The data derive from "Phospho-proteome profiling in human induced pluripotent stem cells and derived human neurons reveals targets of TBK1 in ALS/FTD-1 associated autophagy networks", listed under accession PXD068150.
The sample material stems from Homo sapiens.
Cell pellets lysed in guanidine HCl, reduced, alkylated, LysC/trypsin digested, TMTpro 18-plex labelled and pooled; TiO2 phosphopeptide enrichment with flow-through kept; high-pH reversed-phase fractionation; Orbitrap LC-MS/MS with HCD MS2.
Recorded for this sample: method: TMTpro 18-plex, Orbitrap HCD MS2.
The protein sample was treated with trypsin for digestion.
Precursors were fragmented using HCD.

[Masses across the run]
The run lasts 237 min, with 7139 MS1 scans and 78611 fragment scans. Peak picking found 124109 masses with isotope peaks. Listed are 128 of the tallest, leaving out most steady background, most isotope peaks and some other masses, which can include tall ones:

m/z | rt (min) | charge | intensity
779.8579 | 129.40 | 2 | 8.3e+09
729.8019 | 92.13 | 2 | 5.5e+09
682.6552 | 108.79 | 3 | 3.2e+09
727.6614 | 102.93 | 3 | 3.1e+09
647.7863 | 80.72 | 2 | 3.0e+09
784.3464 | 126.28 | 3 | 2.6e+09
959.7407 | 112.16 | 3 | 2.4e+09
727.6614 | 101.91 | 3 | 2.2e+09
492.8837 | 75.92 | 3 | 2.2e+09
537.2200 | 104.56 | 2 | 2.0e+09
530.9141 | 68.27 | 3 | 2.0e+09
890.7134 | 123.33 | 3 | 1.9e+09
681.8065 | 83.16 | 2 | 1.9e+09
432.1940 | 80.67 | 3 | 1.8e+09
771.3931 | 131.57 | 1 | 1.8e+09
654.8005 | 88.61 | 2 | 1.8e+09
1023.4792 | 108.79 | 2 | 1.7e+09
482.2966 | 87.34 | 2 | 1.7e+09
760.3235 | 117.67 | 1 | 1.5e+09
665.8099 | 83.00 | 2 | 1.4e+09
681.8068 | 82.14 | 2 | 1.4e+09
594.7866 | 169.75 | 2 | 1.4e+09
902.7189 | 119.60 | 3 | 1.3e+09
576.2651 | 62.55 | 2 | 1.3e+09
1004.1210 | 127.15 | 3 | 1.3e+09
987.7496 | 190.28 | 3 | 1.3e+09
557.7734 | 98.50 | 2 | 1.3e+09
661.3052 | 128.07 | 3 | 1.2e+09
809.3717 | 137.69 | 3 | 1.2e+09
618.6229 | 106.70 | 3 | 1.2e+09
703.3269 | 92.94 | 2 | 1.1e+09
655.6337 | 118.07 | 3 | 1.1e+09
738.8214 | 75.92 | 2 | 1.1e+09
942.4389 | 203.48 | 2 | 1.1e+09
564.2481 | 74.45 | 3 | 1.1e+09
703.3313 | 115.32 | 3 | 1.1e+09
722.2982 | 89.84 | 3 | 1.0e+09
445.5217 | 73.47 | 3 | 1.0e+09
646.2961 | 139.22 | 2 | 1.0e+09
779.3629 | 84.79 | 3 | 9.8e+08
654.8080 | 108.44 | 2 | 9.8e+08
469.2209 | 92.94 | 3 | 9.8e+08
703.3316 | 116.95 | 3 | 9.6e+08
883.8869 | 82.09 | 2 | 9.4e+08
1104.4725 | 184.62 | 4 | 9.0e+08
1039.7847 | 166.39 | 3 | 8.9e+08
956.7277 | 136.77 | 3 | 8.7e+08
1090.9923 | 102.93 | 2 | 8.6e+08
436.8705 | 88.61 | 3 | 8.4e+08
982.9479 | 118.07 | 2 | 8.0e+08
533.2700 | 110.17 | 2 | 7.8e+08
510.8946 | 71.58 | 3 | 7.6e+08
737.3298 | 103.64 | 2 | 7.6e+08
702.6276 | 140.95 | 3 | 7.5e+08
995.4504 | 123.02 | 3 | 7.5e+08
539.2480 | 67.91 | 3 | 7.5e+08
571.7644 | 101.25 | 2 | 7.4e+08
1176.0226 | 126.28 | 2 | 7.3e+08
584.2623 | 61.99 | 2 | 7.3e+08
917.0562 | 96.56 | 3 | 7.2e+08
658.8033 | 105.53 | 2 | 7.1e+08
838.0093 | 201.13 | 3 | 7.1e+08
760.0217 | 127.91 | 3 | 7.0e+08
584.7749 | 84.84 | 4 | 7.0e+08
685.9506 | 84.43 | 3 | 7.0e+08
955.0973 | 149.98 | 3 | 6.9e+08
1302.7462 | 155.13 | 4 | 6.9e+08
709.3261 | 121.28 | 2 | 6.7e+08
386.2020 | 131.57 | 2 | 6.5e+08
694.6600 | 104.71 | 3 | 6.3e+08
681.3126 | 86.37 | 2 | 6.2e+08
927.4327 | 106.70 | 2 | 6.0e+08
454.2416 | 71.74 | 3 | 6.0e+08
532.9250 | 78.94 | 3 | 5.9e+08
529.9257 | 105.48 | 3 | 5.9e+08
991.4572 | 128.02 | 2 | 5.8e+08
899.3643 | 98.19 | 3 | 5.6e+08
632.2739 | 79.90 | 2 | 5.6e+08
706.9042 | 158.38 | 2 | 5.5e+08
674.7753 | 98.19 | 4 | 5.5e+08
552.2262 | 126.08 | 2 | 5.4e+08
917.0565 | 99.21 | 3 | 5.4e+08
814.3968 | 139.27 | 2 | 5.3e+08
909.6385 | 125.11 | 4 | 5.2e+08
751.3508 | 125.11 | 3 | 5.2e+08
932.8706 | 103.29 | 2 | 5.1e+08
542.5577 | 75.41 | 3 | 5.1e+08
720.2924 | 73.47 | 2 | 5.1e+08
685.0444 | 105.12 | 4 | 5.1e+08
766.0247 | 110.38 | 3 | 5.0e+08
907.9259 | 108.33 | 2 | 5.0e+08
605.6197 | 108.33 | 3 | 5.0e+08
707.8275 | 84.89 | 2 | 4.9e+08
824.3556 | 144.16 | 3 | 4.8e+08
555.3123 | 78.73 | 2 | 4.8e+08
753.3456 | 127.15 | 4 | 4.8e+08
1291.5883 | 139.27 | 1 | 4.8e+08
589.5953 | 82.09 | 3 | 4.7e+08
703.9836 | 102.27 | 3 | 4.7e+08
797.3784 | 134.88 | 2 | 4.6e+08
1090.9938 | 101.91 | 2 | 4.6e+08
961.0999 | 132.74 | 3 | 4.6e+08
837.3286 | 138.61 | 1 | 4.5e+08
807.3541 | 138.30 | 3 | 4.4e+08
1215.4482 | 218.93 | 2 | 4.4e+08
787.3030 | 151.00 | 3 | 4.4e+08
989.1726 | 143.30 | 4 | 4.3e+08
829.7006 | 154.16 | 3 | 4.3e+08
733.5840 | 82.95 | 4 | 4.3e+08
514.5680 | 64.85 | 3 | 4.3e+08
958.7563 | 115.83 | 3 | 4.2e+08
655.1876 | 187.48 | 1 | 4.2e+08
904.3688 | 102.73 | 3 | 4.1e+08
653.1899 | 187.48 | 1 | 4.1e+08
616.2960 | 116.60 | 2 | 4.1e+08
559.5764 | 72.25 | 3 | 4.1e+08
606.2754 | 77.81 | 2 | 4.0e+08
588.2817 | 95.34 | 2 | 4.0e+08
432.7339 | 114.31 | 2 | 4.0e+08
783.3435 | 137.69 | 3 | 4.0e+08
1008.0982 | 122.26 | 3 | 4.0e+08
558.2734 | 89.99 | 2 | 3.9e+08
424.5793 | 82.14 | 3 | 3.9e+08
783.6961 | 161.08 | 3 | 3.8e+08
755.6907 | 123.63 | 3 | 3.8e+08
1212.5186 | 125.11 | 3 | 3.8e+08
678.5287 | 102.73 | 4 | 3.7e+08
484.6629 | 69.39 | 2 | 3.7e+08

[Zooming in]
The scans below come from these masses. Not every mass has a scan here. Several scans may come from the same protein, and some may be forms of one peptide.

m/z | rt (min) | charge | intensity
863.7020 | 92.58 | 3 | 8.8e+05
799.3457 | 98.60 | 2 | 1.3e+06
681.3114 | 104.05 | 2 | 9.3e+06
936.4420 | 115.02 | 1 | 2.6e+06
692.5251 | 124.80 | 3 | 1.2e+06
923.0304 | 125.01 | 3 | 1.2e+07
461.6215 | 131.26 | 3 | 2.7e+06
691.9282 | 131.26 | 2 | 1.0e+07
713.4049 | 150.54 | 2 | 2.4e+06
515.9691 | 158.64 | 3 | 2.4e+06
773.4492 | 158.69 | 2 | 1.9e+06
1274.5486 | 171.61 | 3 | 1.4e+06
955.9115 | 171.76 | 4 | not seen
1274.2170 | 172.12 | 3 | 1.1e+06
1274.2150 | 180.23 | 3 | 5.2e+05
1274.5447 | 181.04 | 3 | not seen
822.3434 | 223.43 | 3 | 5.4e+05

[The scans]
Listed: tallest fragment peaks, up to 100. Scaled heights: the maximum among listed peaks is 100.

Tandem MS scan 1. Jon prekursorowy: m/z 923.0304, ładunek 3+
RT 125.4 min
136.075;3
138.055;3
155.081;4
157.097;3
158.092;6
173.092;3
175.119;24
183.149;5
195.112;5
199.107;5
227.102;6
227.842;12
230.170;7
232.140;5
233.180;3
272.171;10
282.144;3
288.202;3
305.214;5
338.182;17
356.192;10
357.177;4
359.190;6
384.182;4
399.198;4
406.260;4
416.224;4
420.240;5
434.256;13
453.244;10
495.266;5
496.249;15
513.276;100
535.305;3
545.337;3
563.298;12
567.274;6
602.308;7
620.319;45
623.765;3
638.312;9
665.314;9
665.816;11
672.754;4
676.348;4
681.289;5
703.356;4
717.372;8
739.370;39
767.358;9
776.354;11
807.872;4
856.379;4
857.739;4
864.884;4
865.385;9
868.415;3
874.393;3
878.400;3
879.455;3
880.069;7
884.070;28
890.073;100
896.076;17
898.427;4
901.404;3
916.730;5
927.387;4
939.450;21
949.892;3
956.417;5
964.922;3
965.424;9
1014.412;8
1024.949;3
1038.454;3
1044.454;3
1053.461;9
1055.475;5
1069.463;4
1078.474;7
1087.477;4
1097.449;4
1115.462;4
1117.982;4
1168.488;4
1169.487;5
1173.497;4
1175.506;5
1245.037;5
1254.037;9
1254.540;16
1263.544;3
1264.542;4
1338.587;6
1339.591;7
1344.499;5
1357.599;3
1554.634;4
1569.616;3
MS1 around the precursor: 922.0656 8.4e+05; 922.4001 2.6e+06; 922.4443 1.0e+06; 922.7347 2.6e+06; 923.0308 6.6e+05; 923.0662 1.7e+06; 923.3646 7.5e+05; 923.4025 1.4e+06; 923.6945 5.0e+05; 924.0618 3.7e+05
Peak annotations: y(1) +R 175.119, y(2) +P 272.171, b(1) +[TMTpro]-D 420.240, b(2) +M[Oxidation] 567.274, b(3) +A 638.312, b(4) +E 767.358, b(5) +C[Carbamidomethyl] 927.387, b(6) +S 1014.412, b(7) +T 1115.462, y(1)-NH3 158.092, y(6)-H3PO4 676.348, y(11)-H3PO4 1344.499, y(11)-H3PO4^2 672.754, y(13)-H3PO4 1554.634, b(4)-CH4SO 703.356, b(7)-H2O 1097.449, intact tag 305.214
Proposed peptide: [TMTpro]-DM[Oxidation]AEC[Carbamidomethyl]STPLPEDC[Carbamidomethyl]S[Phospho]PTHS[Phospho]PR
Reliability: more likely than not
Competing matches: [TMTpro]-DM[Oxidation]AEC[Carbamidomethyl]STPLPEDC[Carbamidomethyl]S[Phospho]PT[Phospho]HSPR - less likely

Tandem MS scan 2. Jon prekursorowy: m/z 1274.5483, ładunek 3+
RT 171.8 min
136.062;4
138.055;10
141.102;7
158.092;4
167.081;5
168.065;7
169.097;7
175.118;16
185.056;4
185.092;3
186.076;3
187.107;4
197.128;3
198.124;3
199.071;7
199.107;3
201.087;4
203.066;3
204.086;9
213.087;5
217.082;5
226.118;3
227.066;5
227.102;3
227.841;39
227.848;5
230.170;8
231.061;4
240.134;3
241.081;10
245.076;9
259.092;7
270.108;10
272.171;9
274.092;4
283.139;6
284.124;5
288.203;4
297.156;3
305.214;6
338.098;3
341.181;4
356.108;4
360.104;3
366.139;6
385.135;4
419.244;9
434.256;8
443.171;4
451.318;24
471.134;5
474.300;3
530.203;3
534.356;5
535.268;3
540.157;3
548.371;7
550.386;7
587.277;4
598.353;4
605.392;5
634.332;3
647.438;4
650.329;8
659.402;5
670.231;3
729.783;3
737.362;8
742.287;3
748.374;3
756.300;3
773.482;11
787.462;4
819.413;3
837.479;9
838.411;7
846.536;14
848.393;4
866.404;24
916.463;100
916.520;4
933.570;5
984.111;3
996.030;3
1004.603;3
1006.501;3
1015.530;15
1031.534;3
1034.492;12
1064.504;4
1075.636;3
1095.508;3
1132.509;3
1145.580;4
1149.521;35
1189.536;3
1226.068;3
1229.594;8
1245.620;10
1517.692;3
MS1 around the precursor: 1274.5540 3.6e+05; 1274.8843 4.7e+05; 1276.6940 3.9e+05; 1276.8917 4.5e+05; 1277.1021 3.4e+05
Peak annotations: y(1) +R 175.118, y(2) +L 288.203, y(4) +SV 474.300, y(5) +C[Carbamidomethyl] 634.332, y(6) +N 748.374, y(7) +A 819.413, y(8) +P 916.463, y(9) +V 1015.530, y(11) +TE 1245.620, b(1) +[TMTpro]-E 434.256, b(3) +SE 650.329, b(4) +S 737.362, b(5) +E 866.404, b(7) +PA 1034.492, b(8) +D 1149.521, b(12) 1517.692, y(1)-NH3 158.092, b(5)-H2O 848.393, a(5) 838.411, a(7) 1006.501, DPG internal 270.108, PAN internal 283.139, PAD internal 284.124, DPGD internal 385.135, PANC[Carbamidomethyl] internal 443.171, PANC[Carbamidomethyl]S internal 530.203, intact tag 305.214
Proposed peptide: [TMTpro]-ESESEPADPGDVEEEEM[Oxidation]DS[Phospho]ITEVPANC[Carbamidomethyl]SVLR via the M+1 peak
Reliability: highly likely

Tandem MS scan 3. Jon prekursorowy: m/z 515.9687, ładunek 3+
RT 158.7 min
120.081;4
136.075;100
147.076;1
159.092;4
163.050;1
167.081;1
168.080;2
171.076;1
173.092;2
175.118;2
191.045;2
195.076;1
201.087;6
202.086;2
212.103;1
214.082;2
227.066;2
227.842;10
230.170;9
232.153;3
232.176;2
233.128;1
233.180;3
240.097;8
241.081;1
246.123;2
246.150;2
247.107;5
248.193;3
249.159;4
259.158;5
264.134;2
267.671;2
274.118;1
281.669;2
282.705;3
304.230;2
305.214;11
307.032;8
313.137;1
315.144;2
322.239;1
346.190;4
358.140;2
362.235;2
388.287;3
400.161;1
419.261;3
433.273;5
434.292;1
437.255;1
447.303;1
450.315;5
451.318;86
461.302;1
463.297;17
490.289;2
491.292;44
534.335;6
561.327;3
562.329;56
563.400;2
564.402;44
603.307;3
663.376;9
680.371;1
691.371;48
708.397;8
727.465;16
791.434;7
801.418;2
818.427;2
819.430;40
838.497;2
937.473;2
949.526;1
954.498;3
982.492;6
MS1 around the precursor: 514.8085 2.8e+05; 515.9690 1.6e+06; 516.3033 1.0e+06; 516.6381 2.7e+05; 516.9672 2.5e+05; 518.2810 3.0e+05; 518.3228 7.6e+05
Peak annotations: y(1) +K[TMTpro] 451.318, y(2) +L 564.402, y(2)^2 282.705, y(3) +Y 727.465, b(1) +[TMTpro]-W 491.292, b(2) +A 562.329, b(3) +E 691.371, b(4) +Q 819.430, b(5) +Y 982.492, y(1)-NH3 434.292, y(4)-NH3 838.497, b(4)-H2O 801.418, a(1) 463.297, a(2) 534.335, a(3) 663.376, a(4) 791.434, a(5) 954.498, AE-CO internal 173.092, AE internal 201.087, immonium Y 136.075, immonium W 159.092, intact tag 305.214
Proposed peptide: [TMTpro]-WAEQYLK[TMTpro]
Reliability: almost certain

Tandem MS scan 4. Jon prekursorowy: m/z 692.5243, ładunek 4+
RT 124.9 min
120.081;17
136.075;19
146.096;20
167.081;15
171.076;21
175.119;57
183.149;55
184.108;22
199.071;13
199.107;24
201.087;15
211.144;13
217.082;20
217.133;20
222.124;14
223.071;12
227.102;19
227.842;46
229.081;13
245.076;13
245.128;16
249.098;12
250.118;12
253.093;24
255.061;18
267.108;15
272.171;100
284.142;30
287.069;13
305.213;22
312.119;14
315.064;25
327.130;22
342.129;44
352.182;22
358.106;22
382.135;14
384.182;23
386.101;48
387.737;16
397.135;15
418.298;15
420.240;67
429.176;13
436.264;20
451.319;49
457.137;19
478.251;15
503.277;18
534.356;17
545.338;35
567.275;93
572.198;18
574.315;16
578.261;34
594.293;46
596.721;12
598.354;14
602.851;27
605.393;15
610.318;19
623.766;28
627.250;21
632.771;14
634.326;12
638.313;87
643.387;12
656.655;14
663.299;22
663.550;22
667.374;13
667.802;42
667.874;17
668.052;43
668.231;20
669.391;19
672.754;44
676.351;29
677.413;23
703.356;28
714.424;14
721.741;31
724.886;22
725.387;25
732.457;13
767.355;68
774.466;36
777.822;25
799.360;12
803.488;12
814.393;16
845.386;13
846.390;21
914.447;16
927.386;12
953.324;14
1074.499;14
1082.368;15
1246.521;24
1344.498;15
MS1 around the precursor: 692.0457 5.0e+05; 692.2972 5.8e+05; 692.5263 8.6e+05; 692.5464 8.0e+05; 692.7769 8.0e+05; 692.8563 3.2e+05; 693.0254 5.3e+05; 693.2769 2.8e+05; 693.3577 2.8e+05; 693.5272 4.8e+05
Peak annotations: y(1) +R 175.119, y(2) +P 272.171, y(11)^2 721.741, b(1) +[TMTpro]-D 420.240, b(2) +M[Oxidation] 567.275, b(3) +A 638.313, b(4) +E 767.355, b(5) +C[Carbamidomethyl] 927.386, y(4)-H3PO4 478.251, y(6)-H3PO4 676.351, y(11)-H3PO4 1344.498, y(11)-H3PO4^2 672.754, y(13)-H3PO4^2 777.822, b(2)-CH4SO 503.277, b(3)-CH4SO 574.315, b(4)-CH4SO 703.356, a(3) 610.318, PED internal 342.129, intact tag 305.213
Proposed peptide: [TMTpro]-DM[Oxidation]AEC[Carbamidomethyl]STPLPEDC[Carbamidomethyl]S[Phospho]PTHS[Phospho]PR
Reliability: highly likely

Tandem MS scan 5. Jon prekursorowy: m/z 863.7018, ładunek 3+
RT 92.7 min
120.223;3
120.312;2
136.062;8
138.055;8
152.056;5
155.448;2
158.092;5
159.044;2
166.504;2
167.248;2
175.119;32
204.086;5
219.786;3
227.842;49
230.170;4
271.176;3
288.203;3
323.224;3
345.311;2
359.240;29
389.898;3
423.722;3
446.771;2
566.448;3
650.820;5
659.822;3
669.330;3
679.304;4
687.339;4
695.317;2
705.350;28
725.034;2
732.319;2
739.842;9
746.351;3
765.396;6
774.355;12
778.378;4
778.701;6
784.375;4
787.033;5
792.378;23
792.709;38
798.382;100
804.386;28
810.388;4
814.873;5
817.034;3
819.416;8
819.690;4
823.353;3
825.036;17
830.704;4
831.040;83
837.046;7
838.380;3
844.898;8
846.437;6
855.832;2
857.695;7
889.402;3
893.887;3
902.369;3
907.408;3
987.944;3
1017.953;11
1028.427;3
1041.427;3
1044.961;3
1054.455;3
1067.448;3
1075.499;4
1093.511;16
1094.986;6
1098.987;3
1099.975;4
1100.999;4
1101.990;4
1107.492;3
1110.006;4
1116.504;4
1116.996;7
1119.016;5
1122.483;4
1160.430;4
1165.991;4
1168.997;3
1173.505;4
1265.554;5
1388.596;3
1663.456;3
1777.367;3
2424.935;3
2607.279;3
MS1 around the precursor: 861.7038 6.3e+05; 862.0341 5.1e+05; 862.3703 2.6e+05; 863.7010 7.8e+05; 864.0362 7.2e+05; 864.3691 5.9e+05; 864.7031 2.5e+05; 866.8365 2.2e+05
Peak annotations: y(1) +R 175.119, y(2) +L 288.203, y(3) +A 359.240, y(7) 705.350, y(9) +SD 907.408, y(11) +SV 1093.511, y(13) +GD 1265.554, y(15)^2 +GR 739.842, y(16)^2 +S[Phospho] 823.353, y(1)-NH3 158.092, y(2)-NH3 271.176, y(7)-H2O 687.339, y(9)-H2O 889.402, y(11)-H2O 1075.499, y(16)-H3PO4^2 774.355, b(5)-H3PO4 846.437, b(5)-H3PO4^2 423.722, b(14)-H3PO4^2 893.887, prec-H3PO4^3 831.040, prec-H2O^3 857.695
Proposed peptide: [TMTpro]-NS[Phospho]SRDS[Phospho]GRGDSVSDSGSDALR
Reliability: about even
Competing matches: [TMTpro]-NSS[Phospho]RDS[Phospho]GRGDSVSDSGSDALR - about even

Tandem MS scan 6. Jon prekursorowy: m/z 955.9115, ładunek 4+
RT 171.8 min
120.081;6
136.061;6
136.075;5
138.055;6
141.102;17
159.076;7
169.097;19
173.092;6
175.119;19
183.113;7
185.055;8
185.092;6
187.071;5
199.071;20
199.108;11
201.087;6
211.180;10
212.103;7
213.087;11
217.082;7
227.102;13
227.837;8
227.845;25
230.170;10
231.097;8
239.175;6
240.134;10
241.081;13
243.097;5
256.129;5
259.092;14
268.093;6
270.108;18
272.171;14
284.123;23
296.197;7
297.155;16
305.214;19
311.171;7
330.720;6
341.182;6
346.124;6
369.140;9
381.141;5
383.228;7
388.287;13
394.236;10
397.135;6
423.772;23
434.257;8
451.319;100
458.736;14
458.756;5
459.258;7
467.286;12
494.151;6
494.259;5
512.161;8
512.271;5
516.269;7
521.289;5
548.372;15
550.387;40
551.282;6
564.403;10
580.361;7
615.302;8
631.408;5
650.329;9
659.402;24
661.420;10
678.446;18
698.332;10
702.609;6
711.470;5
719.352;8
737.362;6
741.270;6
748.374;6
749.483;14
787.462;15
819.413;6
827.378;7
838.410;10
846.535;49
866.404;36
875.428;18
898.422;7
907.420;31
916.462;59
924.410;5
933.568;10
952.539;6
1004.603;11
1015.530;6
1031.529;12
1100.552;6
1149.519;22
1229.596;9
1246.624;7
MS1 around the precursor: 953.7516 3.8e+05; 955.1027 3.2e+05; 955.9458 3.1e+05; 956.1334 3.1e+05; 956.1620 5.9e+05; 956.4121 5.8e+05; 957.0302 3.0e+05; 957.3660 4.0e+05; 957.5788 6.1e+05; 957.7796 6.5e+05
Peak annotations: y(1) +R 175.119, y(6) 748.374, y(7) +A 819.413, y(8) +P 916.462, y(8)^2 458.736, y(9) +V 1015.530, b(1) +[TMTpro]-E 434.257, b(2) +S 521.289, b(3) +E 650.329, b(4) +S 737.362, b(5) +E 866.404, b(8) +PAD 1149.519, b(4)-H2O 719.352, a(5) 838.410, intact tag 305.214
Proposed peptide: [TMTpro]-ESESEPADPGDVEEEEM[Oxidation]DS[Phospho]ITEVPANC[Carbamidomethyl]SVLR
Reliability: about even
Competing matches: [TMTpro]-ESESEPADPGDVEEEEM[Oxidation]DSIT[Phospho]EVPANC[Carbamidomethyl]SVLR - less likely

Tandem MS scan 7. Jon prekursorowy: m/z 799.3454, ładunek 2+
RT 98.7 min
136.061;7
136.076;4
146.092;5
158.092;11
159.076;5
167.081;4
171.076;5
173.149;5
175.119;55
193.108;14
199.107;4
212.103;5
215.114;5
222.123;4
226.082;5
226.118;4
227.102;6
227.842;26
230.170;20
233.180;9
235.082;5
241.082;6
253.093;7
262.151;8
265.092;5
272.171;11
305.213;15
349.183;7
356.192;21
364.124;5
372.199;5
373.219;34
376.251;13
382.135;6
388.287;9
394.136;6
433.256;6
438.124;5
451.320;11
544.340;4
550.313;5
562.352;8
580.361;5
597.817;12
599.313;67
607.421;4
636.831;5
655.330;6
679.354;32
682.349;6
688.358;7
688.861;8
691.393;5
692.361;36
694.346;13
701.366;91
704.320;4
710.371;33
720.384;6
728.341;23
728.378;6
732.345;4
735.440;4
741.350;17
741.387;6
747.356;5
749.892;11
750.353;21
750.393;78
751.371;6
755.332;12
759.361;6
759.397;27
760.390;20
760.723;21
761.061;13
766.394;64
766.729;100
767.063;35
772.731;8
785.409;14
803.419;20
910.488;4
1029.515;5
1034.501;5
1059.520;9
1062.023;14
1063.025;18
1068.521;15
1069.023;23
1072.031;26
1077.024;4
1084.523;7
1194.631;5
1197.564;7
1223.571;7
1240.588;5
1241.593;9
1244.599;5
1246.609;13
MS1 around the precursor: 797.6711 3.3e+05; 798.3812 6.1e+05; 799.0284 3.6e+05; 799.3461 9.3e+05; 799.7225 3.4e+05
Peak annotations: y(1) +R 175.119, y(3) +PT 373.219, y(5) +PE 599.313, b(1) +[TMTpro]-A 376.251, b(3) +SS 550.313, y(1)-NH3 158.092, y(3)-NH3 356.192, y(6)-H3PO4 682.349, b(5)-H3PO4 720.384, prec-H3PO4^2 750.353, intact tag 305.213
Proposed peptide: [TMTpro]-ASSTS[Phospho]T[Phospho]PEPTR
Reliability: about even
Competing matches: [TMTpro]-ASST[Phospho]ST[Phospho]PEPTR - less likely

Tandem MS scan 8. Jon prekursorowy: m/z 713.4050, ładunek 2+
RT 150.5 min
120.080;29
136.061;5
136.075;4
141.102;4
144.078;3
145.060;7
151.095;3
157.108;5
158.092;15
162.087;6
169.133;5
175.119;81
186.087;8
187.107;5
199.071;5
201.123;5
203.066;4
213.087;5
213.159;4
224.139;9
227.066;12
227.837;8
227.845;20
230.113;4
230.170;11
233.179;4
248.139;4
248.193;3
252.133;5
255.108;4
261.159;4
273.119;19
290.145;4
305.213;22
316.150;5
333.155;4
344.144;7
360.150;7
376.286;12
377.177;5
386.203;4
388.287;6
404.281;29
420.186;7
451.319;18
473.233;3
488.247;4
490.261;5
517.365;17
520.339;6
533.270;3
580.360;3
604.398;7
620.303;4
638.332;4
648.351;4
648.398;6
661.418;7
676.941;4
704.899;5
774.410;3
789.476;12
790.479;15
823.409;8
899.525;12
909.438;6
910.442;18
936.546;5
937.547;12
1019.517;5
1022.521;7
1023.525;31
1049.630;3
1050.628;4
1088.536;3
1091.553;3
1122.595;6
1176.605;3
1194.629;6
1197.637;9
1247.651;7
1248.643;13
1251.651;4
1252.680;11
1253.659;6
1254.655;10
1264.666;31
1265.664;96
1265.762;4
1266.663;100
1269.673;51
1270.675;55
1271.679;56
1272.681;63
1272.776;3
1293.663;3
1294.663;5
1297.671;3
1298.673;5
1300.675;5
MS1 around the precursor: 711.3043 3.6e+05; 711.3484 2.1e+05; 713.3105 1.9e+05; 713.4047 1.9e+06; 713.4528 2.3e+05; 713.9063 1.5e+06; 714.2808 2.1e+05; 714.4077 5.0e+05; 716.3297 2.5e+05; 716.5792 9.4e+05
Peak annotations: y(1) +R 175.119, y(2) +D 290.145, y(3) +S 377.177, y(4) +L 490.261, y(8) 909.438, y(9) +I 1022.521, b(1) +[TMTpro]-V 404.281, b(2) +I 517.365, b(3) +S 604.398, b(4) +G 661.418, b(5) +Q 789.476, b(6) +F 936.546, b(7) +L 1049.630, y(1)-H2O 157.108, y(1)-NH3 158.092, y(2)-NH3 273.119, y(3)-NH3 360.150, y(4)-NH3 473.233, y(5)-NH3 620.303, a(1) 376.286, LSD internal 316.150, GQF internal 333.155, ISGQ internal 386.203, SGQF internal 420.186, immonium F 120.080, intact tag 305.213, b(7) isotope 1050.628
Proposed peptide: [TMTpro]-VISGQFLSDR
Reliability: almost certain

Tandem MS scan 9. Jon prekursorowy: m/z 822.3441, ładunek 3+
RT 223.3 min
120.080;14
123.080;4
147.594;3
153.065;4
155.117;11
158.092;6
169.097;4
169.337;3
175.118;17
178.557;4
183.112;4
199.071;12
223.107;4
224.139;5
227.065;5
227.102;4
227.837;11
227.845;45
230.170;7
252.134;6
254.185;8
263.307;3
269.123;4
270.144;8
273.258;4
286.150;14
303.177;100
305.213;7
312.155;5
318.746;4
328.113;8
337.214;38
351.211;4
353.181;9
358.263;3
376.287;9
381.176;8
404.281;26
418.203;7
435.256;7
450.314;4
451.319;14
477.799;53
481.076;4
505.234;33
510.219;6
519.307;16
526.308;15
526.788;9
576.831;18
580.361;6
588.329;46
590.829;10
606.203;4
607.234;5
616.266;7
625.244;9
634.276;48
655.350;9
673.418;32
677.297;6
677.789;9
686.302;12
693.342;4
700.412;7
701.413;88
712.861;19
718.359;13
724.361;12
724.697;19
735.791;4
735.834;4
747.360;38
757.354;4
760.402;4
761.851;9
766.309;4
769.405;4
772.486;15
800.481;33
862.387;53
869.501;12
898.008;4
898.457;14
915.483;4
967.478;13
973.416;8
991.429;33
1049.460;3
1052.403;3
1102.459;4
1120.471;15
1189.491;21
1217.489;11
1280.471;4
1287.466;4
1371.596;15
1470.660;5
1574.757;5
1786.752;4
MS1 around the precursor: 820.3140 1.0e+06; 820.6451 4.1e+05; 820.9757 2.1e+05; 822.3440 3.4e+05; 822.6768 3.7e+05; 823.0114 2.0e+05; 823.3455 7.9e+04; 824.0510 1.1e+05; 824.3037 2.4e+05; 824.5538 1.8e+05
Peak annotations: y(1) +R 175.118, y(2) +Q 303.177, y(3) +D 418.203, y(4) +S 505.234, y(5) +E 634.276, y(6) +L 747.360, y(7) +D 862.387, y(8) +E 991.429, y(9) +E 1120.471, y(10) +S[Phospho] 1287.466, b(1) +[TMTpro]-V 404.281, b(2) +D 519.307, b(3) +S[Phospho] 686.302, b(5) +LV 898.457, y(1)-NH3 158.092, y(2)-NH3 286.150, y(5)-H2O 616.266, y(8)-H2O 973.416, y(9)-H2O 1102.459, y(10)-H3PO4 1189.491, b(3)-H3PO4 588.329, b(4)-H3PO4 701.413, b(5)-H3PO4 800.481, b(6)-H3PO4 967.478, a(1) 376.287, intact tag 305.213
Proposed peptide: [TMTpro]-VDS[Phospho]LVS[Phospho]LS[Phospho]EEDLESDQR
Reliability: almost certain

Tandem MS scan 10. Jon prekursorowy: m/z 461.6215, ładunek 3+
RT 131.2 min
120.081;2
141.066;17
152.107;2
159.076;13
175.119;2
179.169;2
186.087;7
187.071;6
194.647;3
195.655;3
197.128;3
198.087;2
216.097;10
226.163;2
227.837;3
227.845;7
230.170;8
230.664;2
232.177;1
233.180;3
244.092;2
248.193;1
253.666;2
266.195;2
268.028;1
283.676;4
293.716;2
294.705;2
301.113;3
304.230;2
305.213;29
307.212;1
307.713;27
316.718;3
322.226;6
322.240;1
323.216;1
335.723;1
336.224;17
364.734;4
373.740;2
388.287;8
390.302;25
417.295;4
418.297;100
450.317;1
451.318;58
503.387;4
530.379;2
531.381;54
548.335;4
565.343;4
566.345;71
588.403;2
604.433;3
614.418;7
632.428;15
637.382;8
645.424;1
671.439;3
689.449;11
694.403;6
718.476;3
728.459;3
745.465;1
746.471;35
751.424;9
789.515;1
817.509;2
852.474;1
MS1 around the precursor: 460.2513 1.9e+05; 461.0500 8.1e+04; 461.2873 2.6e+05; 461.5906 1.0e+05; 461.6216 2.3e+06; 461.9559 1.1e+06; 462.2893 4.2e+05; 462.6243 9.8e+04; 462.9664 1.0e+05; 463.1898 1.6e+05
Peak annotations: y(1) +K[TMTpro] 451.318, y(1)^2 226.163, y(2) +D 566.345, y(2)^2 283.676, y(3) +A 637.382, y(4) +G 694.403, y(5) +G 751.424, y(6) +T 852.474, b(1) +[TMTpro]-I 418.297, b(2) +L 531.381, b(3) +T 632.428, b(4) +G 689.449, b(5) +G 746.471, b(6) +A 817.509, y(2)-H2O 548.335, b(3)-H2O 614.418, b(4)-H2O 671.439, b(5)-H2O 728.459, a(1) 390.302, a(2) 503.387, a(3) 604.433, a(5) 718.476, a(6) 789.515, TG-H2O internal 141.066, TG internal 159.076, GGA internal 186.087, AD internal 187.071, TGG-H2O internal 198.087, TGG internal 216.097, GAD internal 244.092, GGAD internal 301.113, intact tag 305.213
Proposed peptide: [TMTpro]-ILTGGADK[TMTpro]
Reliability: almost certain

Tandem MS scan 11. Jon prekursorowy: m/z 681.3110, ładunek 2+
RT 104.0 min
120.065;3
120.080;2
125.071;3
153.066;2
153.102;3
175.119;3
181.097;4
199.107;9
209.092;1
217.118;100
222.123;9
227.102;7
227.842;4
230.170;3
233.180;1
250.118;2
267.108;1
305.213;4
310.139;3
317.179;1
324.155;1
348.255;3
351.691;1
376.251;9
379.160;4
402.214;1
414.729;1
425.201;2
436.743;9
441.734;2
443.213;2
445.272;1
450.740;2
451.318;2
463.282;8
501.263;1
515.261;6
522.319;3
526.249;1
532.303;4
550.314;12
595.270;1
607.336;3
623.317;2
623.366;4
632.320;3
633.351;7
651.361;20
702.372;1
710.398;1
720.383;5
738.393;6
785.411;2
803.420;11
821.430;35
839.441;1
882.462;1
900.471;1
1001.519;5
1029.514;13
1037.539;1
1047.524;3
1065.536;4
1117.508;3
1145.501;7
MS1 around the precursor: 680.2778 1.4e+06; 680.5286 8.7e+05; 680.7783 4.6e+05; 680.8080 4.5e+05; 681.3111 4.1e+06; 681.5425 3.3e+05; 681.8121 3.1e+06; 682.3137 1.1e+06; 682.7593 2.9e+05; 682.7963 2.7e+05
Peak annotations: y(1) +T 120.065, y(2) +P 217.118, y(4) +PE 443.213, b(1) +[TMTpro]-A 376.251, b(2) +S 463.282, b(3) +S 550.314, b(4) +T 651.361, b(5) +S 738.393, b(8) +T[Phospho]PE 1145.501, y(2)-H2O 199.107, y(4)-H2O 425.201, y(5)-H3PO4 526.249, b(2)-H2O 445.272, b(3)-H2O 532.303, b(4)-H2O 633.351, b(5)-H2O 720.383, b(6)-H3PO4 821.430, b(8)-H3PO4 1047.524, a(1) 348.255, a(3) 522.319, a(4) 623.366, a(5) 710.398, a(8) 1117.508, prec-H3PO4^2 632.320, PE-H2O internal 209.092, PE internal 227.102, PEP internal 324.155, intact tag 305.213
Proposed peptide: [TMTpro]-ASSTST[Phospho]PEPT
Reliability: almost certain

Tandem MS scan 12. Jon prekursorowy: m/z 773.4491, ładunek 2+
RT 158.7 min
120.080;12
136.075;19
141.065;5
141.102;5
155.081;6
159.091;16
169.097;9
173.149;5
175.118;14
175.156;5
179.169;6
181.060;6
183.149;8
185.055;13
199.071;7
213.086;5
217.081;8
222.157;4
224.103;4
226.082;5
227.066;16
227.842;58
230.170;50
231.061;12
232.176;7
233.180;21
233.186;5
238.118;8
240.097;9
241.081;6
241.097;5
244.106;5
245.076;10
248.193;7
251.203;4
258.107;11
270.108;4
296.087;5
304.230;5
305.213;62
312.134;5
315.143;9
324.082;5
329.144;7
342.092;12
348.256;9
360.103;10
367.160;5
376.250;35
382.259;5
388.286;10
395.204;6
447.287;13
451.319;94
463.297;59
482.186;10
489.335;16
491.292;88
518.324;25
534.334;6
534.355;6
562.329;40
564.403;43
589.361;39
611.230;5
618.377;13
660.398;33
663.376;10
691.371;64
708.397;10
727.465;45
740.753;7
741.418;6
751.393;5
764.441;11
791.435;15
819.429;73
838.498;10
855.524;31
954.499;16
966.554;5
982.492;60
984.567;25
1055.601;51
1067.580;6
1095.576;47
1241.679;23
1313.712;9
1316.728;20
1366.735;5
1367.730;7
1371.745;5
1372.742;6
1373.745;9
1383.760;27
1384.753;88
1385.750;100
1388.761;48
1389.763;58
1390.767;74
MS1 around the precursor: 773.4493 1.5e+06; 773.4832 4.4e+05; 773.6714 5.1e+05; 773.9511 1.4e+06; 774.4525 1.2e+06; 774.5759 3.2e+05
Same neutral mass as scan 3, at another charge and at about the same time. Recurring here: scan 3's b(1), b(2), b(3), b(4), b(5), y(1), y(2) and y(3).
Peak annotations: y(1) +K[TMTpro] 451.319, y(2) +L 564.403, y(3) +Y 727.465, y(4) +Q 855.524, y(5) +E 984.567, y(6) +A 1055.601, b(1) +[TMTpro]-W 491.292, b(2) +A 562.329, b(3) +E 691.371, b(4) +Q 819.429, b(5) +Y 982.492, b(6) +L 1095.576, y(4)-NH3 838.498, y(5)-H2O 966.554, a(1) 463.297, a(2) 534.334, a(3) 663.376, a(4) 791.435, a(5) 954.499, a(6) 1067.580, prec-H2O^2 764.441, AEQ internal 329.144, immonium Y 136.075, immonium W 159.091, intact tag 305.213
Proposed peptide: [TMTpro]-WAEQYLK[TMTpro]
Reliability: almost certain

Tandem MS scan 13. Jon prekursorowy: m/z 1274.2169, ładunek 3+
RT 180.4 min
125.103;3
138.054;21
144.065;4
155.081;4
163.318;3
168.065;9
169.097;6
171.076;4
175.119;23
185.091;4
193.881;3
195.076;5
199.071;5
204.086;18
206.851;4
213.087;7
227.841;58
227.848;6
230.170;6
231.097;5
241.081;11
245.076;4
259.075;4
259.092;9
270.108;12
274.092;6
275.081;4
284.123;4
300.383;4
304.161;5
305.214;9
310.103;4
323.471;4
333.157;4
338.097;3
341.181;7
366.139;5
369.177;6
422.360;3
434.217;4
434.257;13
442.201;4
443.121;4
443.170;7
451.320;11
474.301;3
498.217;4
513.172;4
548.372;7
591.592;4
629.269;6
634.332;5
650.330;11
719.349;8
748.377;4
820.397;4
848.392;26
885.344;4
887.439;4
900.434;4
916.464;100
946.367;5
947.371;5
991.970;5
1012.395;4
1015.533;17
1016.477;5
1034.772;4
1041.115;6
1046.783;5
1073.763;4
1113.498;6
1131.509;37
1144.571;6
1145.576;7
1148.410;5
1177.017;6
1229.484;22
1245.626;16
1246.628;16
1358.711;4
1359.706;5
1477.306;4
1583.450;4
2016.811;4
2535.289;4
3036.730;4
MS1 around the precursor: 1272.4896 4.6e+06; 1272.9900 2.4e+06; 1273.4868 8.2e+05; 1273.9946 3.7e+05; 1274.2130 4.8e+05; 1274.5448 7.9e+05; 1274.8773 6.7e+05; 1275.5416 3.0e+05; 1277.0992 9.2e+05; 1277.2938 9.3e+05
Peak annotations: y(1) +R 175.119, y(4) +SVL 474.301, y(5) +C[Carbamidomethyl] 634.332, y(6) +N 748.377, y(8) +PA 916.464, y(9) +V 1015.533, y(10) +E 1144.571, y(11) +T 1245.626, y(12) +I 1358.711, b(1) +[TMTpro]-E 434.257, b(3) +SE 650.330, b(5) +S[Phospho]E 946.367, b(8) +PAD 1229.484, b(4)-H3PO4 719.349, b(5)-H3PO4 848.392, b(7)-H3PO4 1016.477, b(8)-H3PO4 1131.509, PG internal 155.081, PA internal 169.097, DP-CO internal 185.091, DP internal 213.087, TE internal 231.097, EE-H2O internal 241.081, EE internal 259.092, DPG internal 270.108, NC[Carbamidomethyl] internal 275.081, PAD internal 284.123, PGDV internal 369.177, PANC[Carbamidomethyl] internal 443.170, PGDVE internal 498.217, PANC[Carbamidomethyl]SV internal 629.269, intact tag 305.214, b(5) isotope 947.371, y(10) isotope 1145.576, y(11) isotope 1246.628, y(12) isotope 1359.706
Proposed peptide: [TMTpro]-ESES[Phospho]EPADPGDVEEEEM[Oxidation]DSITEVPANC[Carbamidomethyl]SVLR
Reliability: almost certain

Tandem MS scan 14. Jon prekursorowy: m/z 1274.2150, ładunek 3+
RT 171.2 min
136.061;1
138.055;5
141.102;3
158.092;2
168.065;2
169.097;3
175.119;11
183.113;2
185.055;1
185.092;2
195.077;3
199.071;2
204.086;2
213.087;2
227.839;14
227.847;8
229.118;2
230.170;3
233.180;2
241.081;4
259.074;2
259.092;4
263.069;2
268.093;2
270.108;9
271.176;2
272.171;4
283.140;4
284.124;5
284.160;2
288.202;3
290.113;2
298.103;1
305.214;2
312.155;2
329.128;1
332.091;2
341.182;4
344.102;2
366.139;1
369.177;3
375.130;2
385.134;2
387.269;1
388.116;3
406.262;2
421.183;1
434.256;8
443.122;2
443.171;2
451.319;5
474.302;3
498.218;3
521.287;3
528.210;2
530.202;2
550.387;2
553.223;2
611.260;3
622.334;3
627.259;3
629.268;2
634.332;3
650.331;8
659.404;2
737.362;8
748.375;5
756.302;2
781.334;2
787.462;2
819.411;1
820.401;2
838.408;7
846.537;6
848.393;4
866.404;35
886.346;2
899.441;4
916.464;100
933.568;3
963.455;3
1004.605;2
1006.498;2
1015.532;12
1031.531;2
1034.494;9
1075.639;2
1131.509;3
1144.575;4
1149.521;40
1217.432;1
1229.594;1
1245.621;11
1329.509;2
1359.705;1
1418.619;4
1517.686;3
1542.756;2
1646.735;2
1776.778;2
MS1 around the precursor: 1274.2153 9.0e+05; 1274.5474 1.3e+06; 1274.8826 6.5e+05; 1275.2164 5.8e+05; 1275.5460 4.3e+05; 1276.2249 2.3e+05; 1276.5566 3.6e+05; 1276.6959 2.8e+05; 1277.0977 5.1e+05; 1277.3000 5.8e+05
Same precursor as scan 13, but 9 min earlier. A modification may sit on another residue here, which would move the fragments between the two sites. The peaks in common include that scan's y(1), y(4), y(5), y(6), y(8), y(9), y(10) and y(11).
Peak annotations: y(1) +R 175.119, y(2) +L 288.202, y(3) +V 387.269, y(4) +S 474.302, y(5) +C[Carbamidomethyl] 634.332, y(6) +N 748.375, y(7) +A 819.411, y(8) +P 916.464, y(9) +V 1015.532, y(10) +E 1144.575, y(11) +T 1245.621, b(1) +[TMTpro]-E 434.256, b(2) +S 521.287, b(3) +E 650.331, b(4) +S 737.362, b(5) +E 866.404, b(6) +P 963.455, b(7) +A 1034.494, b(8) +D 1149.521, b(11) +PGD 1418.619, b(12) +V 1517.686, b(13) +E 1646.735, y(1)-NH3 158.092, y(2)-NH3 271.176, y(8)-NH3 899.441, y(14)-H3PO4 1542.756, b(5)-H2O 848.393, b(8)-H2O 1131.509, a(1) 406.262, a(3) 622.334, a(5) 838.408, a(7) 1006.498, PA-CO internal 141.102, PA internal 169.097, DP-CO internal 185.092, DP internal 213.087, VE internal 229.118, EE-H2O internal 241.081, EE internal 259.092, M[Oxidation]D internal 263.069, DPG internal 270.108, PAN internal 283.140, PAD internal 284.124, PGDV internal 369.177, DPGD internal 385.134, PANC[Carbamidomethyl] internal 443.171, PGDVE internal 498.218, PANC[Carbamidomethyl]S internal 530.202, PADPGD internal 553.223, PGDVEE internal 627.259, PANC[Carbamidomethyl]SV internal 629.268, intact tag 305.214
Proposed peptide: [TMTpro]-ESESEPADPGDVEEEEM[Oxidation]DS[Phospho]ITEVPANC[Carbamidomethyl]SVLR
Reliability: almost certain

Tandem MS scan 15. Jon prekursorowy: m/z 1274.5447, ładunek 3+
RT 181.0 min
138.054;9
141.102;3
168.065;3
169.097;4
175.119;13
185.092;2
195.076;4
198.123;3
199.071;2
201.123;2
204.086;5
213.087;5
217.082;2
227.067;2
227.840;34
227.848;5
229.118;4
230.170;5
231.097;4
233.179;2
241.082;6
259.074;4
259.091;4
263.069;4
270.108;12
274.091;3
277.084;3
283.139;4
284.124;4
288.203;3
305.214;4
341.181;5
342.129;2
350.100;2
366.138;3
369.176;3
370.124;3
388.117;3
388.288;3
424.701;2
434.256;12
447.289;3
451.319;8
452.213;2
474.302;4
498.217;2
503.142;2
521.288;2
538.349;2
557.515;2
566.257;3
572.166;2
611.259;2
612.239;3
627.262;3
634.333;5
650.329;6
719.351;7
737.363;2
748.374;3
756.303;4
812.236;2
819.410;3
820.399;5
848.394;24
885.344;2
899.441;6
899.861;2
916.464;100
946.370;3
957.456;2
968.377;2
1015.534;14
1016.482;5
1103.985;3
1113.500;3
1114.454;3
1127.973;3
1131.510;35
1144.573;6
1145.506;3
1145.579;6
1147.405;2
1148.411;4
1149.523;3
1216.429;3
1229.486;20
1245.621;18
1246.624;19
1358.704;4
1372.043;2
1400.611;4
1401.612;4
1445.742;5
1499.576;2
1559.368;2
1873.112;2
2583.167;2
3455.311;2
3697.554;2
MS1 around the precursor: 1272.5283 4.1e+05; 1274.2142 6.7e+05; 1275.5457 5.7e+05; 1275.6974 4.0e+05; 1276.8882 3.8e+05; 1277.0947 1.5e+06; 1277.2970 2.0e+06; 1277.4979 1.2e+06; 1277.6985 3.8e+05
Peak annotations: y(1) +R 175.119, y(2) +L 288.203, y(4) +SV 474.302, y(5) +C[Carbamidomethyl] 634.333, y(6) +N 748.374, y(7) +A 819.410, y(8) +P 916.464, y(9) +V 1015.534, y(10) +E 1144.573, y(11) +T 1245.621, y(12) +I 1358.704, y(13) +S 1445.742, b(1) +[TMTpro]-E 434.256, b(2) +S 521.288, b(3) +E 650.329, b(5) +S[Phospho]E 946.370, b(7) +PA 1114.454, b(8) +D 1229.486, y(8)-NH3 899.441, b(4)-H3PO4 719.351, b(5)-H3PO4 848.394, b(7)-H3PO4 1016.482, b(8)-H3PO4 1131.510, b(11)-H3PO4 1400.611, PA-CO internal 141.102, PA internal 169.097, DP-CO internal 185.092, SE-H2O internal 199.071, SI internal 201.123, DP internal 213.087, SE internal 217.082, VE internal 229.118, TE internal 231.097, EE-H2O internal 241.082, EM[Oxidation]-H2O internal 259.074, EE internal 259.091, M[Oxidation]D internal 263.069, DPG internal 270.108, EM[Oxidation] internal 277.084, PAN internal 283.139, PAD internal 284.124, M[Oxidation]DS internal 350.100, PGDV internal 369.176, PGDVE internal 498.217, PGDVEE internal 627.262, intact tag 305.214, y(10) isotope 1145.579, y(11) isotope 1246.624, b(11)-H3PO4 isotope 1401.612
Proposed peptide: [TMTpro]-ESES[Phospho]EPADPGDVEEEEM[Oxidation]DSITEVPANC[Carbamidomethyl]SVLR via the M+1 peak
Reliability: almost certain

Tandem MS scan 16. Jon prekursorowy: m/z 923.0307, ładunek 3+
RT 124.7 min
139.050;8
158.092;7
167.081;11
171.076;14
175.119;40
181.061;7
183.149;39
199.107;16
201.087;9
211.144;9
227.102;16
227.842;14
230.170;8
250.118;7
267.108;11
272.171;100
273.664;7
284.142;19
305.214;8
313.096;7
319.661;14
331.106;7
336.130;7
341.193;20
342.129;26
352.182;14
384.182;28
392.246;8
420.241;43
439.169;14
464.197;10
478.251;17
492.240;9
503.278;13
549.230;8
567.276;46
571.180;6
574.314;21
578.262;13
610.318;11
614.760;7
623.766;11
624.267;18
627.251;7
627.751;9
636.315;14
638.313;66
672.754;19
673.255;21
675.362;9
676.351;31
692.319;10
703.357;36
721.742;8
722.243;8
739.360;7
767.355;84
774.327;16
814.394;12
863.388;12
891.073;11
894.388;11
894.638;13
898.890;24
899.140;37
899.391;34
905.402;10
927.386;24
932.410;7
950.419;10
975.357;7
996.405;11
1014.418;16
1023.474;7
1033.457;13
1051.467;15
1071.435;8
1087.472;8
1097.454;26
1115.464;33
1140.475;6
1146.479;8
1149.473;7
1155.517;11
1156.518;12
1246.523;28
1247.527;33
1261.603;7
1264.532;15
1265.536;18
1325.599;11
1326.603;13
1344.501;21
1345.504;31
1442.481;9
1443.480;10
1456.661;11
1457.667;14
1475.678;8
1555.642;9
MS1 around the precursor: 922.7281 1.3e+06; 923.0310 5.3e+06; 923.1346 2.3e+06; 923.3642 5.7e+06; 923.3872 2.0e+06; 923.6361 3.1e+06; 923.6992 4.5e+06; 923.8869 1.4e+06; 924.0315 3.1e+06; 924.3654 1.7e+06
Same neutral mass as scan 4, in a different charge state and at about the same time. The peaks in common include scan 4's b(1), b(2), b(3), b(4), b(5), y(1), y(2) and y(11)^2.
Peak annotations: y(1) +R 175.119, y(2) +P 272.171, y(3) +S[Phospho] 439.169, y(6) +PTH 774.327, y(11) 1442.481, y(11)^2 721.742, b(1) +[TMTpro]-D 420.241, b(2) +M[Oxidation] 567.276, b(3) +A 638.313, b(4) +E 767.355, b(5) +C[Carbamidomethyl] 927.386, b(6) +S 1014.418, b(7) +T 1115.464, b(9) +PL 1325.599, y(1)-NH3 158.092, y(3)-H3PO4 341.193, y(4)-H3PO4 478.251, y(6)-H3PO4 676.351, y(11)-H3PO4 1344.501, y(11)-H3PO4^2 672.754, b(2)-CH4SO 503.278, b(3)-CH4SO 574.314, b(4)-CH4SO 703.357, b(5)-CH4SO 863.388, b(6)-CH4SO 950.419, b(6)-H2O 996.405, b(7)-CH4SO 1051.467, b(7)-H2O 1097.454, b(9)-CH4SO 1261.603, a(1) 392.246, a(3) 610.318, a(4) 739.360, a(5) 899.391, a(7) 1087.472, PED internal 342.129, intact tag 305.214, y(11)-H3PO4^2 isotope 673.255, y(11)^2 isotope 722.243, b(9) isotope 1326.603, y(11)-H3PO4 isotope 1345.504, y(11) isotope 1443.480
Proposed peptide: [TMTpro]-DM[Oxidation]AEC[Carbamidomethyl]STPLPEDC[Carbamidomethyl]S[Phospho]PTHS[Phospho]PR
Reliability: almost certain

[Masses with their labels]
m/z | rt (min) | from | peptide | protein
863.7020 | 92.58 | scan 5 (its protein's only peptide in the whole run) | [TMTpro]-NS[Phospho]SRDS[Phospho]GRGDSVSDSGSDALR (site uncertain) | PDCD4 (rests on one peptide)
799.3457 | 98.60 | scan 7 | [TMTpro]-ASSTS[Phospho]T[Phospho]PEPTR (site uncertain) | ENAH
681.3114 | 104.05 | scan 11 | [TMTpro]-ASSTST[Phospho]PEPT | ENAH
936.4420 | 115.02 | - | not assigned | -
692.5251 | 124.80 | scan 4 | [TMTpro]-DM[Oxidation]AEC[Carbamidomethyl]STPLPEDC[Carbamidomethyl]S[Phospho]PTHS[Phospho]PR | AKAP13
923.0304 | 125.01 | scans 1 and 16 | [TMTpro]-DM[Oxidation]AEC[Carbamidomethyl]STPLPEDC[Carbamidomethyl]S[Phospho]PTHS[Phospho]PR | AKAP13
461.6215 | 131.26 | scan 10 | [TMTpro]-ILTGGADK[TMTpro] | PRPF19
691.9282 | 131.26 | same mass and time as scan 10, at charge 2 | [TMTpro]-ILTGGADK[TMTpro] | PRPF19
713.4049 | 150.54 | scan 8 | [TMTpro]-VISGQFLSDR | PLCB3
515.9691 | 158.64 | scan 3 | [TMTpro]-WAEQYLK[TMTpro] | ERP29
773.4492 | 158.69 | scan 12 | [TMTpro]-WAEQYLK[TMTpro] | ERP29
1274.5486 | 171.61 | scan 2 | [TMTpro]-ESESEPADPGDVEEEEM[Oxidation]DS[Phospho]ITEVPANC[Carbamidomethyl]SVLR via the M+1 peak | AKAP13
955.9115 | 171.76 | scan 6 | [TMTpro]-ESESEPADPGDVEEEEM[Oxidation]DS[Phospho]ITEVPANC[Carbamidomethyl]SVLR (site uncertain) | AKAP13
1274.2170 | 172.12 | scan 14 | [TMTpro]-ESESEPADPGDVEEEEM[Oxidation]DS[Phospho]ITEVPANC[Carbamidomethyl]SVLR | AKAP13
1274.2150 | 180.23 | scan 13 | [TMTpro]-ESES[Phospho]EPADPGDVEEEEM[Oxidation]DSITEVPANC[Carbamidomethyl]SVLR | AKAP13
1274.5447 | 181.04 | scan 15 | [TMTpro]-ESES[Phospho]EPADPGDVEEEEM[Oxidation]DSITEVPANC[Carbamidomethyl]SVLR via the M+1 peak | AKAP13
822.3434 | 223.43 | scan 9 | [TMTpro]-VDS[Phospho]LVS[Phospho]LS[Phospho]EEDLESDQR | AKAP13

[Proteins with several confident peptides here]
- Scans 1, 2, 4, 6, 9, 13, 14, 15 and 16: 3 peptides of A-kinase anchor protein 13 (AKAP13, Q12802). These scans cover residues 1522-1552, 1640-1656 and 2385-2404 of its 2813 residues.
- Scans 7 and 11: 2 peptides of Protein enabled homolog (ENAH, Q8N8S7). These scans cover residues 484-494 of its 591 residues.